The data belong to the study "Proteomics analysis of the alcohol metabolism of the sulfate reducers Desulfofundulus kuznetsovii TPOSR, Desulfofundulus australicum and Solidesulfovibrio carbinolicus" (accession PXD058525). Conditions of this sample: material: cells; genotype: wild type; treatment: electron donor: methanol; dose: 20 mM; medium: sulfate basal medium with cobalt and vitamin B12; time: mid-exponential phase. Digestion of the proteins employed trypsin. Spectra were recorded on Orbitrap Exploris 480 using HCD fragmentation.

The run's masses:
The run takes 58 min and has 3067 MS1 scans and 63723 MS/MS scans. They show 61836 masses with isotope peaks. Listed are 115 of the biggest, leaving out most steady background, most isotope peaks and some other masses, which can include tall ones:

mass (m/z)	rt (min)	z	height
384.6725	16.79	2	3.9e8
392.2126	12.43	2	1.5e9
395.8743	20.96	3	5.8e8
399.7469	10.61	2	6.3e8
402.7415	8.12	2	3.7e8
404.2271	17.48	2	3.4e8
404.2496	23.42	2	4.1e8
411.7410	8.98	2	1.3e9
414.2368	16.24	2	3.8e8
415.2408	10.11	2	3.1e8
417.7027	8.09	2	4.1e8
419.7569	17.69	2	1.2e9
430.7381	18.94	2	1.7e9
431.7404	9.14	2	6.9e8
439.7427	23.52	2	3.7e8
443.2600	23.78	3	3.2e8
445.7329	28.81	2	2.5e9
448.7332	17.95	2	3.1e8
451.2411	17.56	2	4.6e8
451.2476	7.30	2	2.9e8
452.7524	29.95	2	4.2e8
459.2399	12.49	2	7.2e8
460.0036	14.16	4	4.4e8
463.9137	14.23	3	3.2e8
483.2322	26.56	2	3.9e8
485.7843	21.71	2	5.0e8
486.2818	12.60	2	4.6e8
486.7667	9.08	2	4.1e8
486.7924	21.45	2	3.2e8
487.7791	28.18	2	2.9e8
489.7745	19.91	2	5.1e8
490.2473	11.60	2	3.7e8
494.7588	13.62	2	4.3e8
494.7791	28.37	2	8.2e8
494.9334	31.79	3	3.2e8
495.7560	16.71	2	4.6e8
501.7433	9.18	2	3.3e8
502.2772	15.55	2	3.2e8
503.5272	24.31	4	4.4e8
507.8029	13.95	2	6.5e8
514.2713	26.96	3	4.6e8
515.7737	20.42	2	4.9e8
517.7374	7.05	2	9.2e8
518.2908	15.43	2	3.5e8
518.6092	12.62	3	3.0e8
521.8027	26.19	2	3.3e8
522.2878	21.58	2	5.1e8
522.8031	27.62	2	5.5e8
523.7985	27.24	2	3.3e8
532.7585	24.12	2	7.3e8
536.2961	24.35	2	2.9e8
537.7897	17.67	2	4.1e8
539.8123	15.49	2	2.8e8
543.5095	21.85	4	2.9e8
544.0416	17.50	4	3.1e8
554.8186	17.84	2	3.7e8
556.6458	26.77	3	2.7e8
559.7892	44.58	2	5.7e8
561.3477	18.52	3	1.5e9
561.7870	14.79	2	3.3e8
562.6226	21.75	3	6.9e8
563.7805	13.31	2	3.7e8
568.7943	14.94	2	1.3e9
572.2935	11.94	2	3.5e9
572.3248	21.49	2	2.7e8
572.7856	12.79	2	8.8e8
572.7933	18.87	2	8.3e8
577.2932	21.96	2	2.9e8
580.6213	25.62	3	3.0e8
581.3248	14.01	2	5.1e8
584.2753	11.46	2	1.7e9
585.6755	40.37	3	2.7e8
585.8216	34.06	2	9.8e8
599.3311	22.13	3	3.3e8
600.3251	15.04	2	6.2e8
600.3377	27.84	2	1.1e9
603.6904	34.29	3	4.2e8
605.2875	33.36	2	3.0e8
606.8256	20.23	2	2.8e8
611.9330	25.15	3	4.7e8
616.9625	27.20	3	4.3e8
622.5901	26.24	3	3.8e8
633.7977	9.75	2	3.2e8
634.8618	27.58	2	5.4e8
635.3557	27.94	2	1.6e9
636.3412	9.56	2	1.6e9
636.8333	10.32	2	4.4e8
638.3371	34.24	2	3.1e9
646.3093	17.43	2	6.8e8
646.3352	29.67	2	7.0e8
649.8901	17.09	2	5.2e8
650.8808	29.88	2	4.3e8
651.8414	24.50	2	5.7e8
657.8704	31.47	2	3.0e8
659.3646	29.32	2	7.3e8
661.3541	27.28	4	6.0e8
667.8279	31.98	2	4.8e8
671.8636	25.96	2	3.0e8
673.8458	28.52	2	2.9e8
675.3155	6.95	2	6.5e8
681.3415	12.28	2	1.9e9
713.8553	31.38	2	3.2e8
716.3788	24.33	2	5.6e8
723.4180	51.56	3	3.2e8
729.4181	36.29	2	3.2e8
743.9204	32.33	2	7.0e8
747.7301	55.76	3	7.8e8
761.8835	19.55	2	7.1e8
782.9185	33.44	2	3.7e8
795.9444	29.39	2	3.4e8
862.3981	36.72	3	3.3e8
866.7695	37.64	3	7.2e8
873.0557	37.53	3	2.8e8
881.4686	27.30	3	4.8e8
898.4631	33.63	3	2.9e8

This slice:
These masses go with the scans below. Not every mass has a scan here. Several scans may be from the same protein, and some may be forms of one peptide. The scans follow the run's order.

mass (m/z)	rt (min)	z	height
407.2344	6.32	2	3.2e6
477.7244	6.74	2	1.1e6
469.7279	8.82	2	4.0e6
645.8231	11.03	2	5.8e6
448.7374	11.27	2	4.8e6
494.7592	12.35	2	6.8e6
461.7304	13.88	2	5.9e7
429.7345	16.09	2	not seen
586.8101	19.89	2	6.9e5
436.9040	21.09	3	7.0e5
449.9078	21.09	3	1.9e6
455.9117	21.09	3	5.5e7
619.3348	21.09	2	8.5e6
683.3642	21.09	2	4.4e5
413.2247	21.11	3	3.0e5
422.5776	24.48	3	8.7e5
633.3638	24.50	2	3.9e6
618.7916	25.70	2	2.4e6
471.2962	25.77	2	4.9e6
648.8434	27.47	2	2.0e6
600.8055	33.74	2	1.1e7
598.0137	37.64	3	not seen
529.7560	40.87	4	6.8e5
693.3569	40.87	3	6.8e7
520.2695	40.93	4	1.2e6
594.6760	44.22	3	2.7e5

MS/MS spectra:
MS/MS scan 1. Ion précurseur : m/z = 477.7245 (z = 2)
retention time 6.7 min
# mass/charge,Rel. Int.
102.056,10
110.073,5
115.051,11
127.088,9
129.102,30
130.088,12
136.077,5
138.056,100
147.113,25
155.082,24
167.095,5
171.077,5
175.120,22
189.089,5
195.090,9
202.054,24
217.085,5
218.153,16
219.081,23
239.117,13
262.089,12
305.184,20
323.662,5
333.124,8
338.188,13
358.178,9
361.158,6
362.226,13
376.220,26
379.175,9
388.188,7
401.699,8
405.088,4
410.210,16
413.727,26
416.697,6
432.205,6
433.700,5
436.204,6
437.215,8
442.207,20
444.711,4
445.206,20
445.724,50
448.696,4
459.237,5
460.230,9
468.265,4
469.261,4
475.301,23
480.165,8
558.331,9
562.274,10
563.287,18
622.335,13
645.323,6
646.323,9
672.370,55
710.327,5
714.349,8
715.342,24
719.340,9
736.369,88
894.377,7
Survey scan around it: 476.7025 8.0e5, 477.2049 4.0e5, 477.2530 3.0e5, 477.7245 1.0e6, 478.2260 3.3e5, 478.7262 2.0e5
Fragment ions: y1 +K = 147.113, y2 +A = 218.153, y3 +S = 305.184, y4 +A = 376.220, y6 +M(ox)V = 622.335, y7 +N = 736.369, y8^2+ +M(ox) = 442.207, b2 +AM(ox) = 219.081, b3 +N = 333.124, b4 +M(ox) = 480.165, y1-18 = 129.102, y1-17 = 130.088, y6-64 = 558.331, y7-64 = 672.370, y7-17 = 719.340, y8-64^2+ = 410.210, y8-17^2+ = 433.700, b2-64 = 155.082, precursor-64^2+ = 445.724, int. NM(ox)V = 361.158
Call: AM(ox)NM(ox)VASAK
Estimated confidence: 99%
Source protein: ATP synthase gamma chain (atpG, A0A4P6HS73, Solidesulfovibrio carbinolicus)

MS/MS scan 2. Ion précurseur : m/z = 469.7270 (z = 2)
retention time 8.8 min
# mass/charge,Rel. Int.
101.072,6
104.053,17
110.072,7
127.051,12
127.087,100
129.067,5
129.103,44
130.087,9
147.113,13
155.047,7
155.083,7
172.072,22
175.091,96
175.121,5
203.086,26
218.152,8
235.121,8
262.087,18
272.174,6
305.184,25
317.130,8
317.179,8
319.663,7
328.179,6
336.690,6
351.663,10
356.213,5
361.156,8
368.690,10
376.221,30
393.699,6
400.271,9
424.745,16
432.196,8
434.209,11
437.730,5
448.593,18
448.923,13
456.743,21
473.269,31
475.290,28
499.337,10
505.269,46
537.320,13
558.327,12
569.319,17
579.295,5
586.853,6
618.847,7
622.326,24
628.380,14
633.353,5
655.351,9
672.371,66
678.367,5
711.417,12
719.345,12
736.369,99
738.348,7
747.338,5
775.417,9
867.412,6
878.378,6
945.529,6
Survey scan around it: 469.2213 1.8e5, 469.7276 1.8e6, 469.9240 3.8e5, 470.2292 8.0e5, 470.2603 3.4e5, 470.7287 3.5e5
Against scan 1, the neutral mass is about 16.00 Da lighter. Shared peaks include scan 1's y1, y2, y3, y4, y6 and y7. Moved by the same mass, divided by the ion's charge: scan 1's b2 to 203.086, b3 to 317.130, y8^2+ to 434.209.
Fragment ions: y1 +K = 147.113, y2 +A = 218.152, y3 +S = 305.184, y4 +A = 376.221, y5 +V = 475.290, y6 +M(ox) = 622.326, y7 +N = 736.369, y7^2+ = 368.690, y8 +M = 867.412, y8^2+ = 434.209, b2 +AM = 203.086, b3 +N = 317.130, y1-18 = 129.103, y1-17 = 130.087, y6-64 = 558.327, y7-64 = 672.371, y7-17 = 719.345, y7-64^2+ = 336.690, a2 = 175.091, precursor-64^2+ = 437.730, int. NM(ox)V = 361.156, int. NM(ox)VA = 432.196, Imm-M = 104.053
Call: AMNM(ox)VASAK
Estimated confidence: 99%
Source protein: ATP synthase gamma chain (atpG, A0A4P6HS73, Solidesulfovibrio carbinolicus)

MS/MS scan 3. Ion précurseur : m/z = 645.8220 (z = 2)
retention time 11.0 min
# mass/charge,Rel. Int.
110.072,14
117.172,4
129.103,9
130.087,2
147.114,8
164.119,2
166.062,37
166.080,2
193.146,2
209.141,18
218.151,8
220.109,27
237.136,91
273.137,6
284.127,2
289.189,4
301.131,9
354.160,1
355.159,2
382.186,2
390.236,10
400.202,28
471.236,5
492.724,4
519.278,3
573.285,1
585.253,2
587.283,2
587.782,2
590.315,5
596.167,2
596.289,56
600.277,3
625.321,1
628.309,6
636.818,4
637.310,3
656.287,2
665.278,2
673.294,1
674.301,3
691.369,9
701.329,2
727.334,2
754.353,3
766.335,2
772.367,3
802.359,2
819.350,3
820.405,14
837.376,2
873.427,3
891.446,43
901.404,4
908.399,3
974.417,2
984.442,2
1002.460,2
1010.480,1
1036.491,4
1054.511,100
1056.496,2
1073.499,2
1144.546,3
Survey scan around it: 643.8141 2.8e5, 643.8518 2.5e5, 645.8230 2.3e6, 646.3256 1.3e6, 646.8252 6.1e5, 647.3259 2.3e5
Fragment ions: y1 +K = 147.114, y2 +A = 218.151, y3 +A = 289.189, y4 +T = 390.236, y5 +E = 519.278, y6 +A = 590.315, y7 +T = 691.369, y8 +E = 820.405, y9 +A = 891.446, y10 +Y = 1054.511, y11^2+ +H = 596.289, b2 +VH = 237.136, b3 +Y = 400.202, b4 +A = 471.236, b5 +E = 600.277, b6 +T = 701.329, b7 +A = 772.367, b8 +E = 901.404, b9 +T = 1002.460, b10 +A = 1073.499, b11 +A = 1144.546, y1-18 = 129.103, y1-17 = 130.087, y6-17 = 573.285, y9-18 = 873.427, y10-18 = 1036.491, y11-18^2+ = 587.283, y11-17^2+ = 587.782, b3-18 = 382.186, b7-18 = 754.353, b9-18 = 984.442, b9-18^2+ = 492.724, a2 = 209.141, precursor-18^2+ = 636.818, precursor-17^2+ = 637.310, int. HY-28 = 273.137, int. HY = 301.131, Imm-H = 110.072
Call: VHYAETAETAAK
Estimated confidence: 99%
Source protein: Lactate utilization protein (C3Y92_12615, A0A4V0YQZ5, Solidesulfovibrio carbinolicus)

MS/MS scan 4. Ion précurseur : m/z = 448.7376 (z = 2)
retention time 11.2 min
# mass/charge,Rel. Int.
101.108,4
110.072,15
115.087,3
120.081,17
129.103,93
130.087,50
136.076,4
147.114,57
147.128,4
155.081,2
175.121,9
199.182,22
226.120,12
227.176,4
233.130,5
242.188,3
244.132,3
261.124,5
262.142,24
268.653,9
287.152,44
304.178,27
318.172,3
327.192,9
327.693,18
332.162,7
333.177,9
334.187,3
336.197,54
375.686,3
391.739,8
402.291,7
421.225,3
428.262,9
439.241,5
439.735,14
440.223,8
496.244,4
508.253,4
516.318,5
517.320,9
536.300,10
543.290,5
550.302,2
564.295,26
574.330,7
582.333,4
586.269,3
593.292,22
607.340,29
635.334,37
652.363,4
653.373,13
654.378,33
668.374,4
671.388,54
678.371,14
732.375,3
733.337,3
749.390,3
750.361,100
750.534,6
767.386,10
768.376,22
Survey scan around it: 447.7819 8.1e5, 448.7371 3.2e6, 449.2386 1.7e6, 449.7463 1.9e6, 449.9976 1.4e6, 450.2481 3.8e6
Fragment ions: y1 +K = 147.114, y2 +D = 262.142, y3 +A = 333.177, y4 +Y = 496.244, y5 +P = 593.292, y6 +R = 749.390, b2 +FR = 304.178, b4 +PY = 564.295, b5 +A = 635.334, b5^2+ = 318.172, b6 +D = 750.361, b6^2+ = 375.686, y1-18 = 129.103, y1-17 = 130.087, y2-18 = 244.132, y6-17 = 732.375, b2-17 = 287.152, b6-17 = 733.337, a4 = 536.300, a5 = 607.340, precursor-18^2+ = 439.735, precursor-17^2+ = 440.223, int. PY-28 = 233.130, int. PY = 261.124, int. PYA = 332.162, Imm-K = 101.108, Imm-F = 120.081, Imm-Y = 136.076
Call: FRPYADK
Estimated confidence: 99%
Source protein: ATP synthase gamma chain (atpG, A0A4P6HS73, Solidesulfovibrio carbinolicus)

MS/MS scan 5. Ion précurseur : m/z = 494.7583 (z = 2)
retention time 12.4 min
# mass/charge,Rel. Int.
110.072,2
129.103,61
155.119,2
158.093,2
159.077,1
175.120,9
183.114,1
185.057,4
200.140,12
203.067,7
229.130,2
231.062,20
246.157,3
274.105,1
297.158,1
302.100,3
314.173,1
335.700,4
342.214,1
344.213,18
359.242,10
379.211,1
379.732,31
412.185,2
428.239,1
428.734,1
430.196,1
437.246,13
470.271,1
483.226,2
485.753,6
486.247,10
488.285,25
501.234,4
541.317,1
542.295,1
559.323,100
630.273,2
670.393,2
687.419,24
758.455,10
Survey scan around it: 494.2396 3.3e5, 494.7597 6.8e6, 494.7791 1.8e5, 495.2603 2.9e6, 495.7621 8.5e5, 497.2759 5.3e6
Fragment ions: y1 +R = 175.120, y2 +A = 246.157, y3 +I = 359.242, y5 +EA = 559.323, b4 = 430.196, b6 +EA = 630.273, y1-17 = 158.093, y2-17 = 229.130, y3-17 = 342.214, y5-18 = 541.317, y5-17 = 542.295, b4-18 = 412.185, precursor-18^2+ = 485.753, precursor-17^2+ = 486.247, int. DGE = 302.100, int. EAI = 314.173
Call: KDGEEAIAR
Estimated confidence: 45%
Other contenders: TEAQAELAR (confidence 30%); another sequence or form (confidence 25%)
More than one sequence is compatible with the scan.

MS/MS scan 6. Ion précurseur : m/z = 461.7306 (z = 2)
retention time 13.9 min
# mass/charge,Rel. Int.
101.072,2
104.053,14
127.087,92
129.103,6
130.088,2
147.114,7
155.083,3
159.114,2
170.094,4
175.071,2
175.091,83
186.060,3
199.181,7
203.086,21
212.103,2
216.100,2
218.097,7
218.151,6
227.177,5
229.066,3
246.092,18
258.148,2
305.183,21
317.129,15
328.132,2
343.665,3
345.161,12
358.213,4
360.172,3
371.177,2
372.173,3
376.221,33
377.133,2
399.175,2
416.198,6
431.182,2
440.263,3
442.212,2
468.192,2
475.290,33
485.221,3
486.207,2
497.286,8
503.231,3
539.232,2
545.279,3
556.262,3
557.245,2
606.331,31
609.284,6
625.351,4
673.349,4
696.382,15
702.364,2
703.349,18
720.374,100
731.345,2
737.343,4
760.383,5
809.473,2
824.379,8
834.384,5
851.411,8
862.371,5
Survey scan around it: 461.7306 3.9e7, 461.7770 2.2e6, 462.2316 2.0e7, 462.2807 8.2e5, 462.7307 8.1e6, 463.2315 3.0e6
Relative to scan 2, this peptide measures about 15.99 Da lighter. The peaks in common include scan 2's b2, b3, y1, y2, y3, y4 and y5. Shifted by that mass: scan 2's y6 to 606.331, y7 to 720.374, y8 to 851.411.
Fragment ions: y1 +K = 147.114, y2 +A = 218.151, y3 +S = 305.183, y4 +A = 376.221, y5 +V = 475.290, y6 +M = 606.331, y7 +N = 720.374, y8 +M = 851.411, b2 +AM = 203.086, b3 +N = 317.129, y1-18 = 129.103, y1-17 = 130.088, y4-18 = 358.213, y7-18 = 702.364, y7-17 = 703.349, y8-17 = 834.384, a2 = 175.091, int. MN-28 = 218.097, int. MN = 246.092, int. VAS = 258.148, int. NMV = 345.161, int. MNM = 377.133, int. NMVA = 416.198, Imm-M = 104.053
Call: AMNMVASAK
Estimated confidence: 99%
Source protein: ATP synthase gamma chain (atpG, A0A4P6HS73, Solidesulfovibrio carbinolicus)

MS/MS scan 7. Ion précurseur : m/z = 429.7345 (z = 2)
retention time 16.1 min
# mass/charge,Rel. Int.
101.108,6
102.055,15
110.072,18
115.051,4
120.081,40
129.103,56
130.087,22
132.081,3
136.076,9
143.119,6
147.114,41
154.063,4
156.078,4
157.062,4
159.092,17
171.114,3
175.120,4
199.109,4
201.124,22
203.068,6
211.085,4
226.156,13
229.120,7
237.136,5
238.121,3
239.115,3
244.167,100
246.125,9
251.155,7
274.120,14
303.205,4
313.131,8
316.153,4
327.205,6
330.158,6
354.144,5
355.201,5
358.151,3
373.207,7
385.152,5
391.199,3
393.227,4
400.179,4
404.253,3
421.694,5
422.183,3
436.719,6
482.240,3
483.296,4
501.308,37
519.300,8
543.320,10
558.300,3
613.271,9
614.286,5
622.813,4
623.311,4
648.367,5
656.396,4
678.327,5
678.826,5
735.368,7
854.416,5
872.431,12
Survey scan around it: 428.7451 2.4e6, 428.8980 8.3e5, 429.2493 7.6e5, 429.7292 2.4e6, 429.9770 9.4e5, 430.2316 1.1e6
Fragment ions: y1 +K = 147.114, y2 +P = 244.167, y5 +LAD = 543.320, y6 +I = 656.396, b2 +SD = 203.068, b3 +I = 316.153, y1-18 = 129.103, y1-17 = 130.087, y2-18 = 226.156, Imm-K = 101.108
Call: SDILADPK
Estimated confidence: 80%
Other contenders: another sequence or form (confidence 20%)
Source protein: Lactate utilization protein (C3Y92_12615, A0A4V0YQZ5, Solidesulfovibrio carbinolicus), if the peptide is right

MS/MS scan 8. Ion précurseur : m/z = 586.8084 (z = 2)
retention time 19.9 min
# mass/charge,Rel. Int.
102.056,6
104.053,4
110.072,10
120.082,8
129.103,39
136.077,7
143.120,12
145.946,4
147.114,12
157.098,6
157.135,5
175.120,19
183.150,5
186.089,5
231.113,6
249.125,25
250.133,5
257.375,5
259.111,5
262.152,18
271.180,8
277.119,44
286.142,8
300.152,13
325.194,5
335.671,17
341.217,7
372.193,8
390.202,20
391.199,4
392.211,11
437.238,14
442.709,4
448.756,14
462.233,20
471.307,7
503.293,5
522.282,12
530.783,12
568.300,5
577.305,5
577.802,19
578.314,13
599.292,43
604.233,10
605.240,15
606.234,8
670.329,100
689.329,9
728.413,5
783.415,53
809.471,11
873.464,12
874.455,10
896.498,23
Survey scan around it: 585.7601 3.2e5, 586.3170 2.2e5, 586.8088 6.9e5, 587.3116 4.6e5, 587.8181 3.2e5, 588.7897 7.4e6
Fragment ions: y1 +R = 175.120, y2 +S = 262.152, y3 +E = 391.199, y4 +A = 462.233, y5 +H = 599.292, y5^2+ = 300.152, y6 +A = 670.329, y6^2+ = 335.671, y7 +I = 783.415, y7^2+ = 392.211, y8 +L = 896.498, y8^2+ = 448.756, y9^2+ +F = 522.282, b2 +EF = 277.119, b3 +L = 390.202, b4 +I = 503.293, b2-18 = 259.111, b3-18 = 372.193, a1 = 102.056, a2 = 249.125, precursor-18^2+ = 577.802, Imm-H = 110.072, Imm-F = 120.082
Call: EFLIAHAESR
Estimated confidence: 99%
Source protein: ABC transporter (C3Y92_01390, A0A4P6HFY0, Solidesulfovibrio carbinolicus)

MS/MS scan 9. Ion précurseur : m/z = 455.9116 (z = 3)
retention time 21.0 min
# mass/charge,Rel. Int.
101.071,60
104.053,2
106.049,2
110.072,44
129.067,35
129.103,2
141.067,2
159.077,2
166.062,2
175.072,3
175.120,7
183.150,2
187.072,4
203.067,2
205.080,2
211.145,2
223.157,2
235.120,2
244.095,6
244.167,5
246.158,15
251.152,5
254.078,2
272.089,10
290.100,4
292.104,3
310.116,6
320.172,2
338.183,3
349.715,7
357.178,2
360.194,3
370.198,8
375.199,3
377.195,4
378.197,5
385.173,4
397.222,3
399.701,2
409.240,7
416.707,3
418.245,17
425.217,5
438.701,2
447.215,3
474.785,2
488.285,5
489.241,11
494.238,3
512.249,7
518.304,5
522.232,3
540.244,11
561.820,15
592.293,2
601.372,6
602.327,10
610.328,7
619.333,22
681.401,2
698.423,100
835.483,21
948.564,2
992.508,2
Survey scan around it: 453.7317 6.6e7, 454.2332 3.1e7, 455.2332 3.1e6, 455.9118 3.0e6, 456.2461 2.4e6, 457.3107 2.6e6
Fragment ions: y1 +R = 175.120, y2 +A = 246.158, y3 +E = 375.199, y4 +L = 488.285, y5 +L = 601.372, y6 +P = 698.423, y6^2+ = 349.715, y7 +H = 835.483, y7^2+ = 418.245, y8 +I = 948.564, y8^2+ = 474.785, y9^2+ +S = 518.304, y10^2+ +S = 561.820, y11^2+ +D = 619.333, b2 +GA = 129.067, b3 +D = 244.095, y6-17 = 681.401, y7-18^2+ = 409.240, y11-18^2+ = 610.328, a2 = 101.071, int. AD-28 = 159.077, int. SS = 175.072, int. PL-28 = 183.150, int. AD = 187.072, int. DS = 203.067, int. PL = 211.145, int. IH-28 = 223.157, int. HP = 235.120, int. IH = 251.152, int. DSS-18 = 272.089, int. DSS = 290.100, int. SIH-18 = 320.172, int. SIH = 338.183, int. SSIH = 425.217, Imm-H = 110.072
Call: GADSSIHPLLEAR
Estimated confidence: 99%
Source protein: ATP synthase gamma chain (atpG, A0A4P6HS73, Solidesulfovibrio carbinolicus)

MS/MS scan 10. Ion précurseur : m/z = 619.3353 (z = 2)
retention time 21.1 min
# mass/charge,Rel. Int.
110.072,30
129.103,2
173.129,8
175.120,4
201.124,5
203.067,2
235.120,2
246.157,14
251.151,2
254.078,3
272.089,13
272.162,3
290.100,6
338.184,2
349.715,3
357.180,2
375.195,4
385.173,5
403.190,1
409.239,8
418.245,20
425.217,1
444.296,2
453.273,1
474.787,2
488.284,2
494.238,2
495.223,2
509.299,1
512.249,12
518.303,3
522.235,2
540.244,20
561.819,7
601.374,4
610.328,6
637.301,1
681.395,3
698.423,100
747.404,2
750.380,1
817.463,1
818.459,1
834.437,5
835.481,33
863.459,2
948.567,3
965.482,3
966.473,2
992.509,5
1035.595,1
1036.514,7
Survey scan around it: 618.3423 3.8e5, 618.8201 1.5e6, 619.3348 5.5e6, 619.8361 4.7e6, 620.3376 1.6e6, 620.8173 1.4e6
Relative to scan 9, this peptide measures about 128.06 Da lighter. The two peak together, so the shorter may have broken off the longer in the ion source. Recurring here: scan 9's y6, y6^2+, y7, y7^2+, y8, y8^2+, y9^2+ and y10^2+.
Fragment ions: y1 +R = 175.120, y2 +A = 246.157, y4 +LE = 488.284, y5 +L = 601.374, y6 +P = 698.423, y6^2+ = 349.715, y7 +H = 835.481, y7^2+ = 418.245, y8 +I = 948.567, y8^2+ = 474.787, y9 +S = 1035.595, y9^2+ = 518.303, y10^2+ +S = 561.819, b2 +DS = 203.067, b3 +S = 290.100, b5 +IH = 540.244, b6 +P = 637.301, b7 +L = 750.380, b8 +L = 863.459, b9 +E = 992.509, y6-17 = 681.395, y7-17 = 818.459, y7-18^2+ = 409.239, y9-18^2+ = 509.299, b3-18 = 272.089, b4-18 = 385.173, b5-18 = 522.235, a5 = 512.249, precursor-18^2+ = 610.328, int. SI-28 = 173.129, int. SI = 201.124, int. HP = 235.120, int. IH = 251.151, int. SIH = 338.184, int. SSIH = 425.217, int. PLLE = 453.273, Imm-H = 110.072
Call: DSSIHPLLEAR
Estimated confidence: 99%
Source protein: ATP synthase gamma chain (atpG, A0A4P6HS73, Solidesulfovibrio carbinolicus)

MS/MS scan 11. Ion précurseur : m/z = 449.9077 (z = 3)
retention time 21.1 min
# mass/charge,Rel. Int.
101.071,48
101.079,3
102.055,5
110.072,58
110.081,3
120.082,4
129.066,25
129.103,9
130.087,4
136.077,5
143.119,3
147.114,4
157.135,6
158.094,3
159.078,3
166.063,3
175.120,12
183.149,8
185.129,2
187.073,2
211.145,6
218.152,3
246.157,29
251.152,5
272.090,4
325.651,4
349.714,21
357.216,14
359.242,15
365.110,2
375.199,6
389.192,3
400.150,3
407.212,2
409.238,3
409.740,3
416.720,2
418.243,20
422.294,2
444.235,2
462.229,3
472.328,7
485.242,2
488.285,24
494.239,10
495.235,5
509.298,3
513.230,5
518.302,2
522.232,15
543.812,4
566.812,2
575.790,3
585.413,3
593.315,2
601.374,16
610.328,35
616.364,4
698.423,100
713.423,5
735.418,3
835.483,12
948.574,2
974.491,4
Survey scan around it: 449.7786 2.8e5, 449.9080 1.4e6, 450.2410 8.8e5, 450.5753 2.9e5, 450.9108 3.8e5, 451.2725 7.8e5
Fragment ions: y1 +R = 175.120, y2 +A = 246.157, y3 +E = 375.199, y4 +L = 488.285, y5 +L = 601.374, y6 +P = 698.423, y6^2+ = 349.714, y7 +H = 835.483, y7^2+ = 418.243, y8 +I = 948.574, y9^2+ +S(-h2o) = 509.298, y11^2+ +DS = 610.328, b2 +GA = 129.066, b5 +DSS(-h2o) = 400.150, b6 +I = 513.230, b7^2+ +H = 325.651, y1-17 = 158.094, y7-18^2+ = 409.238, y10-18^2+ = 543.812, a2 = 101.071, a6 = 485.242, precursor-17^3+ = 444.235, int. AD-28 = 159.078, int. PL-28 = 183.149, int. AD = 187.073, int. PL = 211.145, int. IH = 251.152, int. DSS(-h2o) = 272.090, Imm-E = 102.055, Imm-H = 110.072
Call: GADSS(-h2o)IHPLLEAR
Estimated confidence: 35%
Other contenders: GAD(-h2o)SSIHPLLEAR (confidence 30%); GADS(-h2o)SIHPLLEAR (confidence 25%)
Same sequence; the site is what is uncertain.
Source protein: ATP synthase gamma chain (atpG, A0A4P6HS73, Solidesulfovibrio carbinolicus)

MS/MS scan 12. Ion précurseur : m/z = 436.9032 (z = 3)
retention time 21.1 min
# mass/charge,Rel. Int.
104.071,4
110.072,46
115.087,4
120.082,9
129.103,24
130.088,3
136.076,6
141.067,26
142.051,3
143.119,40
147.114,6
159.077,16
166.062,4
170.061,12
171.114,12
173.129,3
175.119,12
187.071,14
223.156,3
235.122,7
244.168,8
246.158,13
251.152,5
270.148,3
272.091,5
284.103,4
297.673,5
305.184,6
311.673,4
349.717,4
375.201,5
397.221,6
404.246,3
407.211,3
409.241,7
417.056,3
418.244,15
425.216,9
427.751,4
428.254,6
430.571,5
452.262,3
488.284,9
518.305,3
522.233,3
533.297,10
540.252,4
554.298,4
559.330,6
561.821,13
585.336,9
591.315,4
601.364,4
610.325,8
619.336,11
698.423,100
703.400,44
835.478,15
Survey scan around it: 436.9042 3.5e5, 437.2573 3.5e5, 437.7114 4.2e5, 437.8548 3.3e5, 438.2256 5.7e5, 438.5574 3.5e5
Compared with scan 9, the neutral mass is about 57.03 Da lighter. The two peak together, so the shorter may have broken off the longer in the ion source. The peaks in common include scan 9's y5, y6, y6^2+, y7, y7^2+, y9^2+, y10^2+ and y11^2+. Moved by the same mass: scan 9's b3 to 187.071 (b2 here).
Fragment ions: y1 +R = 175.119, y2 +A = 246.158, y3 +E = 375.201, y4 +L = 488.284, y5 +L = 601.364, y6 +P = 698.423, y6^2+ = 349.717, y7 +H = 835.478, y7^2+ = 418.244, y9^2+ +SI = 518.305, y10^2+ +S = 561.821, y11^2+ +D = 619.336, b2 +AD = 187.071, y7-18^2+ = 409.241, y11-18^2+ = 610.325, a2 = 159.077, int. IH-28 = 223.156, int. HP = 235.122, int. IH = 251.152, int. SSIH = 425.216, Imm-H = 110.072
Call: ADSSIHPLLEAR
Estimated confidence: 99%
Source protein: ATP synthase gamma chain (atpG, A0A4P6HS73, Solidesulfovibrio carbinolicus)

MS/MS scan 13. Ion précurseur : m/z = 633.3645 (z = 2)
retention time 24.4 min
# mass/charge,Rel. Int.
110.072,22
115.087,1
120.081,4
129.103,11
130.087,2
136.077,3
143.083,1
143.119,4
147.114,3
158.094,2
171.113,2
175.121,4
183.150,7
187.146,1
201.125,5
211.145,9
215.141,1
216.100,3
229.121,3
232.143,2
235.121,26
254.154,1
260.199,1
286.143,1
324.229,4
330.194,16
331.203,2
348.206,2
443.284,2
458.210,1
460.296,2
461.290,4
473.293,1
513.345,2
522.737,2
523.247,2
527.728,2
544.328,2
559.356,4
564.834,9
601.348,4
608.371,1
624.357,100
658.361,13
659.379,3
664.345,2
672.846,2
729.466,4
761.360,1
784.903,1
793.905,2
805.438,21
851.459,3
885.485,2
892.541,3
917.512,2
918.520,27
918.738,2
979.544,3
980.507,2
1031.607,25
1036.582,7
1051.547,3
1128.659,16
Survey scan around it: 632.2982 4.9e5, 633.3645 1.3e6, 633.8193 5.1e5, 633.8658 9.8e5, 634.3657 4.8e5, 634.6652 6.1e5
Fragment ions: y1 +R = 175.121, y2 +G = 232.143, y5 +AAV = 473.293, y6 +A = 544.328, y7 +G = 601.348, y8 +G = 658.361, y9 +F = 805.438, y10 +L = 918.520, y11 +L = 1031.607, y12 +P = 1128.659, y12^2+ = 564.834, b2 +HP = 235.121, b3 +L = 348.206, b4 +L = 461.290, y1-17 = 158.094, b3-18 = 330.194, b4-18 = 443.284, b10-18 = 917.512, precursor-18^2+ = 624.357, int. AA-28 = 115.087, int. AA = 143.083, int. AV-28 = 143.119, int. AV = 171.113, int. PL-28 = 183.150, int. PL = 211.145, int. PLL = 324.229, Imm-H = 110.072, Imm-F = 120.081
Call: HPLLFGGAAAVGR
Estimated confidence: 99%
Source protein: Lactate utilization protein (C3Y92_12615, A0A4V0YQZ5, Solidesulfovibrio carbinolicus)

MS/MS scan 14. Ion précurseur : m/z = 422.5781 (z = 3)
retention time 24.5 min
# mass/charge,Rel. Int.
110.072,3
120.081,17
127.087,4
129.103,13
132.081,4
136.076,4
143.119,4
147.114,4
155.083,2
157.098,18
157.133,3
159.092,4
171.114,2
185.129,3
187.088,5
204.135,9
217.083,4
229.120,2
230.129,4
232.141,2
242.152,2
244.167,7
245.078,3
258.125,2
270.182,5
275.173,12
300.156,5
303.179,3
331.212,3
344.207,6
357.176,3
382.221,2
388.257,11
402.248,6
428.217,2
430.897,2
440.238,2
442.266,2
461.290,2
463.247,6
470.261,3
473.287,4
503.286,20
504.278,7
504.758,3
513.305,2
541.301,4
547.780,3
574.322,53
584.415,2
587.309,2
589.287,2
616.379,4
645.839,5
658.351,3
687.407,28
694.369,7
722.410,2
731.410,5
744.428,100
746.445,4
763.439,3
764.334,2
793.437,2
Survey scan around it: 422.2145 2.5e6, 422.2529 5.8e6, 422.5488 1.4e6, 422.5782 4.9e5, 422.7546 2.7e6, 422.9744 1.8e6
The same neutral mass as scan 13, in a different charge state and at about the same time. Recurring here: that scan's b4, y2, y5 and y8.
Fragment ions: y2 +GR = 232.141, y3 +V = 331.212, y4 +A = 402.248, y5 +A = 473.287, y8 +GGA = 658.351, b4 = 461.290, b7 +FGG = 722.410, b8 +A = 793.437, Imm-H = 110.072, Imm-F = 120.081
Call: HPLLFGGAAAVGR
Estimated confidence: 90%
Source protein: Lactate utilization protein (C3Y92_12615, A0A4V0YQZ5, Solidesulfovibrio carbinolicus)
Likely co-fragmented peptide: VGLADLAGK, 2+, precursor 422.25. Ions: y1 = 147.114, b2 = 157.098, y2 = 204.135, b3 = 270.182, y3 = 275.173, y4 = 388.257, y5 = 503.286, y6 = 574.322, y7 = 687.407, y8 = 744.428

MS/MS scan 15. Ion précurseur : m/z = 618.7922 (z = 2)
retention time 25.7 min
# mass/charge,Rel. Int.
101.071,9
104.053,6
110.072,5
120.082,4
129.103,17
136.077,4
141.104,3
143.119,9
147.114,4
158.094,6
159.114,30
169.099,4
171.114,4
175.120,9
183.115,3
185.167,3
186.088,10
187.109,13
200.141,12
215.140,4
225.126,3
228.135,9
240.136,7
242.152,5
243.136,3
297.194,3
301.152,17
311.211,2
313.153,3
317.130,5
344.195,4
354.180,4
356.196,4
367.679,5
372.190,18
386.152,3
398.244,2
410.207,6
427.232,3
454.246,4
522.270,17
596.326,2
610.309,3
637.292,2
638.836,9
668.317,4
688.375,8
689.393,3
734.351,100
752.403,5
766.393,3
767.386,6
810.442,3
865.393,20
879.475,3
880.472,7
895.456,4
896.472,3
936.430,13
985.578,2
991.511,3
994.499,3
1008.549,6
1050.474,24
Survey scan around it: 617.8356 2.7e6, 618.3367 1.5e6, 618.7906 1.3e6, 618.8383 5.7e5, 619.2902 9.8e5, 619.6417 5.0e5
Fragment ions: y1 +R = 175.120, y4 +FAE = 522.270, y5 +D = 637.292, y6 +P = 734.351, y6^2+ = 367.679, y7 +M = 865.393, y8 +A = 936.430, y9 +N = 1050.474, b2 +SV = 187.109, b3 +N = 301.152, b4 +A = 372.190, y1-17 = 158.094, b2-18 = 169.099, b4-18 = 354.180, a2 = 159.114, a4 = 344.195, int. NA = 186.088, int. NAM = 317.130, Imm-M = 104.053, Imm-F = 120.082
Call: SVNAMPDFAER
Estimated confidence: 99%
Source protein: Lactate utilization protein (C3Y92_12615, A0A4V0YQZ5, Solidesulfovibrio carbinolicus)

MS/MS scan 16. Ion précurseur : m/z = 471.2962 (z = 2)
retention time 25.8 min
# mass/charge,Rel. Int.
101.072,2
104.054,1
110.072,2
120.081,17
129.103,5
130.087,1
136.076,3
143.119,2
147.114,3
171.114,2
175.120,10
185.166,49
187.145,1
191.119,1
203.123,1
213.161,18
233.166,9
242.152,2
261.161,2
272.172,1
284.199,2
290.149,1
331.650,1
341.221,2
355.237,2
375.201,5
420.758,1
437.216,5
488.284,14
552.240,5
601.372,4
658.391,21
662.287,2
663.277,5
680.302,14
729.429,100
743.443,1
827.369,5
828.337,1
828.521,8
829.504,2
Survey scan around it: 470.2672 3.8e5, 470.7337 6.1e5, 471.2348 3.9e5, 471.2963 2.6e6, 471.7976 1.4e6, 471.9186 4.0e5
Fragment ions: y1 +R = 175.120, y3 +AE = 375.201, y4 +L = 488.284, y5 +I = 601.372, y6 +G = 658.391, y7 +A = 729.429, b2 +LV = 213.161, b3 +A = 284.199, b4 +G = 341.221, a2 = 185.166, int. VA-28 = 143.119, int. VA = 171.114, int. AGI = 242.152, int. AGIL = 355.237
Call: LVAGILAER
Estimated confidence: 99%
Source protein: Lactate utilization protein (C3Y92_12615, A0A4V0YQZ5, Solidesulfovibrio carbinolicus)

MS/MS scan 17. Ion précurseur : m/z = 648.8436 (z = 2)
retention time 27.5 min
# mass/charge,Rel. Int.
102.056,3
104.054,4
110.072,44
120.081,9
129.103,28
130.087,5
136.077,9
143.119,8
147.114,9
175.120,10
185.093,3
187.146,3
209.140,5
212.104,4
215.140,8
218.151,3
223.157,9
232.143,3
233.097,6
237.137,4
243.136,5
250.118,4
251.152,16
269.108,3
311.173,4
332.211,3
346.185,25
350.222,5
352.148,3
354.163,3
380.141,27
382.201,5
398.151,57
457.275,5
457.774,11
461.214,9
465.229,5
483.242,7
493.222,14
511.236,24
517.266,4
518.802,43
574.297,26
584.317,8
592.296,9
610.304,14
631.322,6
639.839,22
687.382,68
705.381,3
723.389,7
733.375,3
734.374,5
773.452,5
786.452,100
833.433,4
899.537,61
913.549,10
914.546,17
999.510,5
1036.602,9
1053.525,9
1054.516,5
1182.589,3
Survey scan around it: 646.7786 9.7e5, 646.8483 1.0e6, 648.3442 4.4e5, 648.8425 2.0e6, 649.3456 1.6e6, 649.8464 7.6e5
Fragment ions: y1 +R = 175.120, y2 +G = 232.143, y3 +N = 346.185, y4 +D = 461.214, y5 +L = 574.297, y6 +I = 687.382, y7 +V = 786.452, y8 +L = 899.537, y9 +H = 1036.602, y9^2+ = 518.802, y10^2+ +M = 584.317, b3 +EMH = 398.151, b4 +L = 511.236, b5 +V = 610.304, b6 +I = 723.389, b3-18 = 380.141, b4-18 = 493.222, b5-18 = 592.296, b6-18 = 705.381, a1 = 102.056, a2 = 233.097, a4 = 483.242, precursor-18^2+ = 639.839, int. HL-28 = 223.157, int. HL = 251.152, int. MH = 269.108, int. HLV = 350.222, Imm-M = 104.054, Imm-H = 110.072
Call: EMHLVILDNGR
Estimated confidence: 99%
Source protein: Lactate utilization protein (C3Y92_12615, A0A4V0YQZ5, Solidesulfovibrio carbinolicus)

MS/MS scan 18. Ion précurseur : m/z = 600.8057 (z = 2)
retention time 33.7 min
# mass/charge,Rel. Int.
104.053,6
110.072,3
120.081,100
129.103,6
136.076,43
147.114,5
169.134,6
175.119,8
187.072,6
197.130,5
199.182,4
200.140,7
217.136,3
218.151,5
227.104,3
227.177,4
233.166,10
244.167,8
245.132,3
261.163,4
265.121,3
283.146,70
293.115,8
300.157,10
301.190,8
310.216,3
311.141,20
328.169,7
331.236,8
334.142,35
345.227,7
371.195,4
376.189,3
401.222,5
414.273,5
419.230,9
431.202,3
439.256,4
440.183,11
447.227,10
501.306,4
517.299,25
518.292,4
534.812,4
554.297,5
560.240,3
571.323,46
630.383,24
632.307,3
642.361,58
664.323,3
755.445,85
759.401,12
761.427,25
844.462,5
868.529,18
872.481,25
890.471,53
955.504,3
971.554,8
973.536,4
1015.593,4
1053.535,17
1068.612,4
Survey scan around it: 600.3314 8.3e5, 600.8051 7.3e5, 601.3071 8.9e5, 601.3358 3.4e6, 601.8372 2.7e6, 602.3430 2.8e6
Fragment ions: y1 +K = 147.114, y2 +A = 218.151, y3 +L = 331.236, y5 +GE = 517.299, y6 +L = 630.383, y7 +M = 761.427, y8 +E = 890.471, y9 +Y = 1053.535, b2 +FY = 311.141, b3 +E = 440.183, y1-18 = 129.103, y2-18 = 200.140, a2 = 283.146, int. ML-28 = 217.136, int. ML = 245.132, int. YE-28 = 265.121, int. YE = 293.115, int. LGE = 300.157, int. GELA = 371.195, Imm-M = 104.053, Imm-F = 120.081, Imm-Y = 136.076
Call: FYEMLGELAK
Estimated confidence: 99%
Source protein: ATP synthase gamma chain (atpG, A0A4P6HS73, Solidesulfovibrio carbinolicus)
Likely co-fragmented peptide: ADFILAPEGLR, 2+, precursor 601.34. Ions: y1 = 175.119, b2 = 187.072, b3 = 334.142, y3 = 345.227, b4 = 447.227, y5 = 571.323, y6 = 642.361, y7 = 755.445, y8 = 868.529, y9 = 1015.593

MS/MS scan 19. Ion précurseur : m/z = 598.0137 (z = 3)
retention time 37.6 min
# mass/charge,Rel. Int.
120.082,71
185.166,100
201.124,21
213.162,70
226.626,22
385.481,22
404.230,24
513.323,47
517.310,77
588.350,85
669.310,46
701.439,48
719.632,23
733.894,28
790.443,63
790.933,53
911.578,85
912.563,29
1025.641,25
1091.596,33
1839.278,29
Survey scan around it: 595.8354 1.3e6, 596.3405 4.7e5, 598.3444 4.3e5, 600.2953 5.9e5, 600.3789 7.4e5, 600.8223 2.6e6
Fragment ions: y4 = 404.230, y5 +L = 517.310, y6 +A = 588.350, y7 +L = 701.439, y9 +PL = 911.578, y14^2+ = 733.894, y15^2+ +L = 790.443, b2 +IV = 213.162, b10 = 1091.596, a2 = 185.166
Call: IVLMATHDPLLALTAGR
Estimated confidence: 90%
Source protein: ABC transporter (C3Y92_01390, A0A4P6HFY0, Solidesulfovibrio carbinolicus)

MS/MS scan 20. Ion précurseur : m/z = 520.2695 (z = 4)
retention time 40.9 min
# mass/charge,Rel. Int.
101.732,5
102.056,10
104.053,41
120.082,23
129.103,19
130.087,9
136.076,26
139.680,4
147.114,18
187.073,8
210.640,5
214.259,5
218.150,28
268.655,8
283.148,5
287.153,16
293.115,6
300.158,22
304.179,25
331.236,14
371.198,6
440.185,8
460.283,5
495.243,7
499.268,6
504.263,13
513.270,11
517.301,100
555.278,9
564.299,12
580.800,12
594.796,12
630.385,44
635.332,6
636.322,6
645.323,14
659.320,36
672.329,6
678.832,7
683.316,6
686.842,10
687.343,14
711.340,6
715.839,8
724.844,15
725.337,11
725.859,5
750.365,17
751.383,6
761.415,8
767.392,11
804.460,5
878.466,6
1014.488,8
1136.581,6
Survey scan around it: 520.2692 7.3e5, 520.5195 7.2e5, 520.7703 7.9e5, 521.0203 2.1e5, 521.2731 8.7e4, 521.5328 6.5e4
Compared with scan 18, this peptide measures about 877.45 Da heavier. Shared peaks include that scan's y1, y2, y3, y5, y6 and y7.
Fragment ions: y1 +K = 147.114, y2 +A = 218.150, y3 +L = 331.236, y4 +E = 460.283, y5 +G = 517.301, y6 +L = 630.385, y7 +M = 761.415, b2 +FR = 304.179, b4 +PY = 564.299, b5 +A = 635.332, b6 +D = 750.365, b7 +K = 878.466, b8^2+ +F = 513.270, b9^2+ +Y = 594.796, b10^2+ +E = 659.320, b11^2+ +M = 724.844, y1-18 = 129.103, y1-17 = 130.087, b2-17 = 287.153, b8-18^2+ = 504.263, b11-18^2+ = 715.839, int. AD = 187.073, int. YE = 293.115, int. LGE = 300.158, int. GELA = 371.198, int. FYE = 440.185, Imm-E = 102.056, Imm-M = 104.053, Imm-F = 120.082, Imm-Y = 136.076
Call: FRPYADKFYEMLGELAK
Estimated confidence: 99%
Source protein: ATP synthase gamma chain (atpG, A0A4P6HS73, Solidesulfovibrio carbinolicus)

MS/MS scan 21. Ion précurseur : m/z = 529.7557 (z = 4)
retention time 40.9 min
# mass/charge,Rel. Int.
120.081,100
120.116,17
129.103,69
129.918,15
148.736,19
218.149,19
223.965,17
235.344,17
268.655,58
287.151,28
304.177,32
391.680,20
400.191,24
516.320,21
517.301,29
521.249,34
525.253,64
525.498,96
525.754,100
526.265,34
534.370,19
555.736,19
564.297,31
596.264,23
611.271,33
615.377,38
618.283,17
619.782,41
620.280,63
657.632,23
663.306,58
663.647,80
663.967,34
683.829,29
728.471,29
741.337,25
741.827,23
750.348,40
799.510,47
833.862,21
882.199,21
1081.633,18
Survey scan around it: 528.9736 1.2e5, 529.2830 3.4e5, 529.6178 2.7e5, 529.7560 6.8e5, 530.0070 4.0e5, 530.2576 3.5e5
Fragment ions: y2 +AK = 218.149, y5 +GEL = 517.301, y10^2+ = 619.782, y11^2+ +K = 683.829, y12^2+ +D = 741.337, b2 +FR = 304.177, b4 +PY = 564.297, b6 +AD = 750.348, y1-18 = 129.103, y10-17^2+ = 611.271, b2-17 = 287.151, precursor-18^4+ = 525.253, precursor-17^4+ = 525.498, Imm-F = 120.081, precursor-17^4+ iso1 = 525.754, y10^2+ iso1 = 620.280
Call: FRPYADKFYEMLGELAK with a calcium ion in place of two protons (+37.947 Da) (unlocalised)
Estimated confidence: 40%
Other contenders: another sequence or form (confidence 60%)
Source protein: ATP synthase gamma chain (atpG, A0A4P6HS73, Solidesulfovibrio carbinolicus), if the peptide is right

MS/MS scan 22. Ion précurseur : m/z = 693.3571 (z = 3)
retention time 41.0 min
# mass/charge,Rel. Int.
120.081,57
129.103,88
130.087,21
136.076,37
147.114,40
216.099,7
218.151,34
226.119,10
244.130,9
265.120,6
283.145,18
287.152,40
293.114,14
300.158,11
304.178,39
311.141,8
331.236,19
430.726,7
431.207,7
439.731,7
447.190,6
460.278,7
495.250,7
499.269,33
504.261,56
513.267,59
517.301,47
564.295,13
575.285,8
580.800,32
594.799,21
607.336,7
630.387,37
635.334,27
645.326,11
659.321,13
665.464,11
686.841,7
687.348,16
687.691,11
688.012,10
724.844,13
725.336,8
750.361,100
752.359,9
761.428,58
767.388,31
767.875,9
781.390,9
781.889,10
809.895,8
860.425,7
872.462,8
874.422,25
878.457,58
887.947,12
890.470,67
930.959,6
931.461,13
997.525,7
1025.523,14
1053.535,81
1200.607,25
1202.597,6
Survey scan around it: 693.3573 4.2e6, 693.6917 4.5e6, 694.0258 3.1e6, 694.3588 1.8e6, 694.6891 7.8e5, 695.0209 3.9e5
The same neutral mass as scan 20, in a different charge state and at about the same time. Shared peaks include that scan's b11^2+, y1, y2, y3, y4, y5, y6 and y7.
Fragment ions: y1 +K = 147.114, y2 +A = 218.151, y3 +L = 331.236, y4 +E = 460.278, y5 +G = 517.301, y6 +L = 630.387, y7 +M = 761.428, y8 +E = 890.470, y9 +Y = 1053.535, y10 +F = 1200.607, y15^2+ = 887.947, b2 +FR = 304.178, b4 +PY = 564.295, b5 +A = 635.334, b6 +D = 750.361, b7 +K = 878.457, b7^2+ = 439.731, b8 +F = 1025.523, b8^2+ = 513.267, b9^2+ +Y = 594.799, b10^2+ +E = 659.321, b11^2+ +M = 724.844, b12^2+ +L = 781.390, b13^2+ +G = 809.895, b14^2+ +E = 874.422, b15^2+ +L = 930.959, y1-18 = 129.103, y1-17 = 130.087, y8-18 = 872.462, b2-17 = 287.152, b7-18^2+ = 430.726, b8-18^2+ = 504.261, a5 = 607.336, a8 = 997.525, precursor-18^3+ = 687.348, int. DK = 244.130, int. YE-28 = 265.120, int. FY-28 = 283.145, int. YE = 293.114, int. LGE = 300.158, int. FY = 311.141, int. PYAD = 447.190, int. PYADK = 575.285, Imm-F = 120.081, Imm-Y = 136.076, b12^2+ iso1 = 781.889, b15^2+ iso1 = 931.461
Call: FRPYADKFYEMLGELAK
Estimated confidence: 99%
Source protein: ATP synthase gamma chain (atpG, A0A4P6HS73, Solidesulfovibrio carbinolicus)

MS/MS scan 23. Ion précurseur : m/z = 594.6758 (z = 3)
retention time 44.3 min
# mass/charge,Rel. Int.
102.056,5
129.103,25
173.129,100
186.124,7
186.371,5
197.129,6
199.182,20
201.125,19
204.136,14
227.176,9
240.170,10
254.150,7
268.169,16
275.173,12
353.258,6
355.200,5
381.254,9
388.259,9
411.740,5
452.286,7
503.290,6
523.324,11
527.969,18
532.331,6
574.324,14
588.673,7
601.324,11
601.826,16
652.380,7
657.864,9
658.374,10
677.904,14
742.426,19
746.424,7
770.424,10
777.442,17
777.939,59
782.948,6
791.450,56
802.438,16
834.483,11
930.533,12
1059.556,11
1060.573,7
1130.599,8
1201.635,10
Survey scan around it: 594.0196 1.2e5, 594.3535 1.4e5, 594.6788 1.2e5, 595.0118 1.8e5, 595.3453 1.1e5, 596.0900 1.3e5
Fragment ions: none made
Call: not identified

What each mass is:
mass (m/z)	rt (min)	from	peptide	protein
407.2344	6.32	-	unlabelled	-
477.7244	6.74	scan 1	AM(ox)NM(ox)VASAK	atpG
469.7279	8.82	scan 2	AMNM(ox)VASAK	atpG
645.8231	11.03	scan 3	VHYAETAETAAK	Lactate utilization protein (A0A4V0YQZ5)
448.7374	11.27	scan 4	FRPYADK	atpG
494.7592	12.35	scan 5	KDGEEAIAR (only a guess)	-
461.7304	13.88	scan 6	AMNMVASAK	atpG
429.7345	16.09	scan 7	SDILADPK (uncertain)	Lactate utilization protein (A0A4V0YQZ5), if the peptide is right
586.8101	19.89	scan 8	EFLIAHAESR	ABC transporter (A0A4P6HFY0)
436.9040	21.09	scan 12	ADSSIHPLLEAR	atpG
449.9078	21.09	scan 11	GADSS(-h2o)IHPLLEAR (site uncertain)	atpG
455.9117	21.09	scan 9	GADSSIHPLLEAR	atpG
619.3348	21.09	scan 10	DSSIHPLLEAR	atpG
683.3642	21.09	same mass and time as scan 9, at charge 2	GADSSIHPLLEAR	atpG
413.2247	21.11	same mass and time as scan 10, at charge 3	DSSIHPLLEAR	atpG
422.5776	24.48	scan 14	HPLLFGGAAAVGR	Lactate utilization protein (A0A4V0YQZ5)
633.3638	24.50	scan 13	HPLLFGGAAAVGR	Lactate utilization protein (A0A4V0YQZ5)
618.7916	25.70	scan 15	SVNAMPDFAER	Lactate utilization protein (A0A4V0YQZ5)
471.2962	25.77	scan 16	LVAGILAER	Lactate utilization protein (A0A4V0YQZ5)
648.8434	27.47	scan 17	EMHLVILDNGR	Lactate utilization protein (A0A4V0YQZ5)
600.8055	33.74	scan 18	FYEMLGELAK	atpG
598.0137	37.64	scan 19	IVLMATHDPLLALTAGR	ABC transporter (A0A4P6HFY0)
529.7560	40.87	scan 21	FRPYADKFYEMLGELAK with a calcium ion in place of two protons (+37.947 Da) (unlocalised) (only a guess)	atpG, if the peptide is right
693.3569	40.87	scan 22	FRPYADKFYEMLGELAK	atpG
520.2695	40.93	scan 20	FRPYADKFYEMLGELAK	atpG
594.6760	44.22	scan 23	unlabelled	-

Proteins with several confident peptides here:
- Scans 1, 2, 4, 6, 9, 10, 11, 12, 18, 20 and 22: 7 peptides of ATP synthase gamma chain (atpG, A0A4P6HS73, Solidesulfovibrio carbinolicus). These scans cover residues 23-31 and 42-71 of its 293 residues. Scan 21 may belong here too.
- Scans 3, 13, 14, 15, 16 and 17: 5 peptides of Lactate utilization protein (C3Y92_12615, A0A4V0YQZ5, Solidesulfovibrio carbinolicus). These scans cover residues 39-49, 82-102, 285-295 and 405-417 of its 470 residues. Scan 7 may belong here too.
- Scans 8 and 19: 2 peptides of ABC transporter (C3Y92_01390, A0A4P6HFY0, Solidesulfovibrio carbinolicus). These scans cover residues 175-184 and 264-280 of its 332 residues.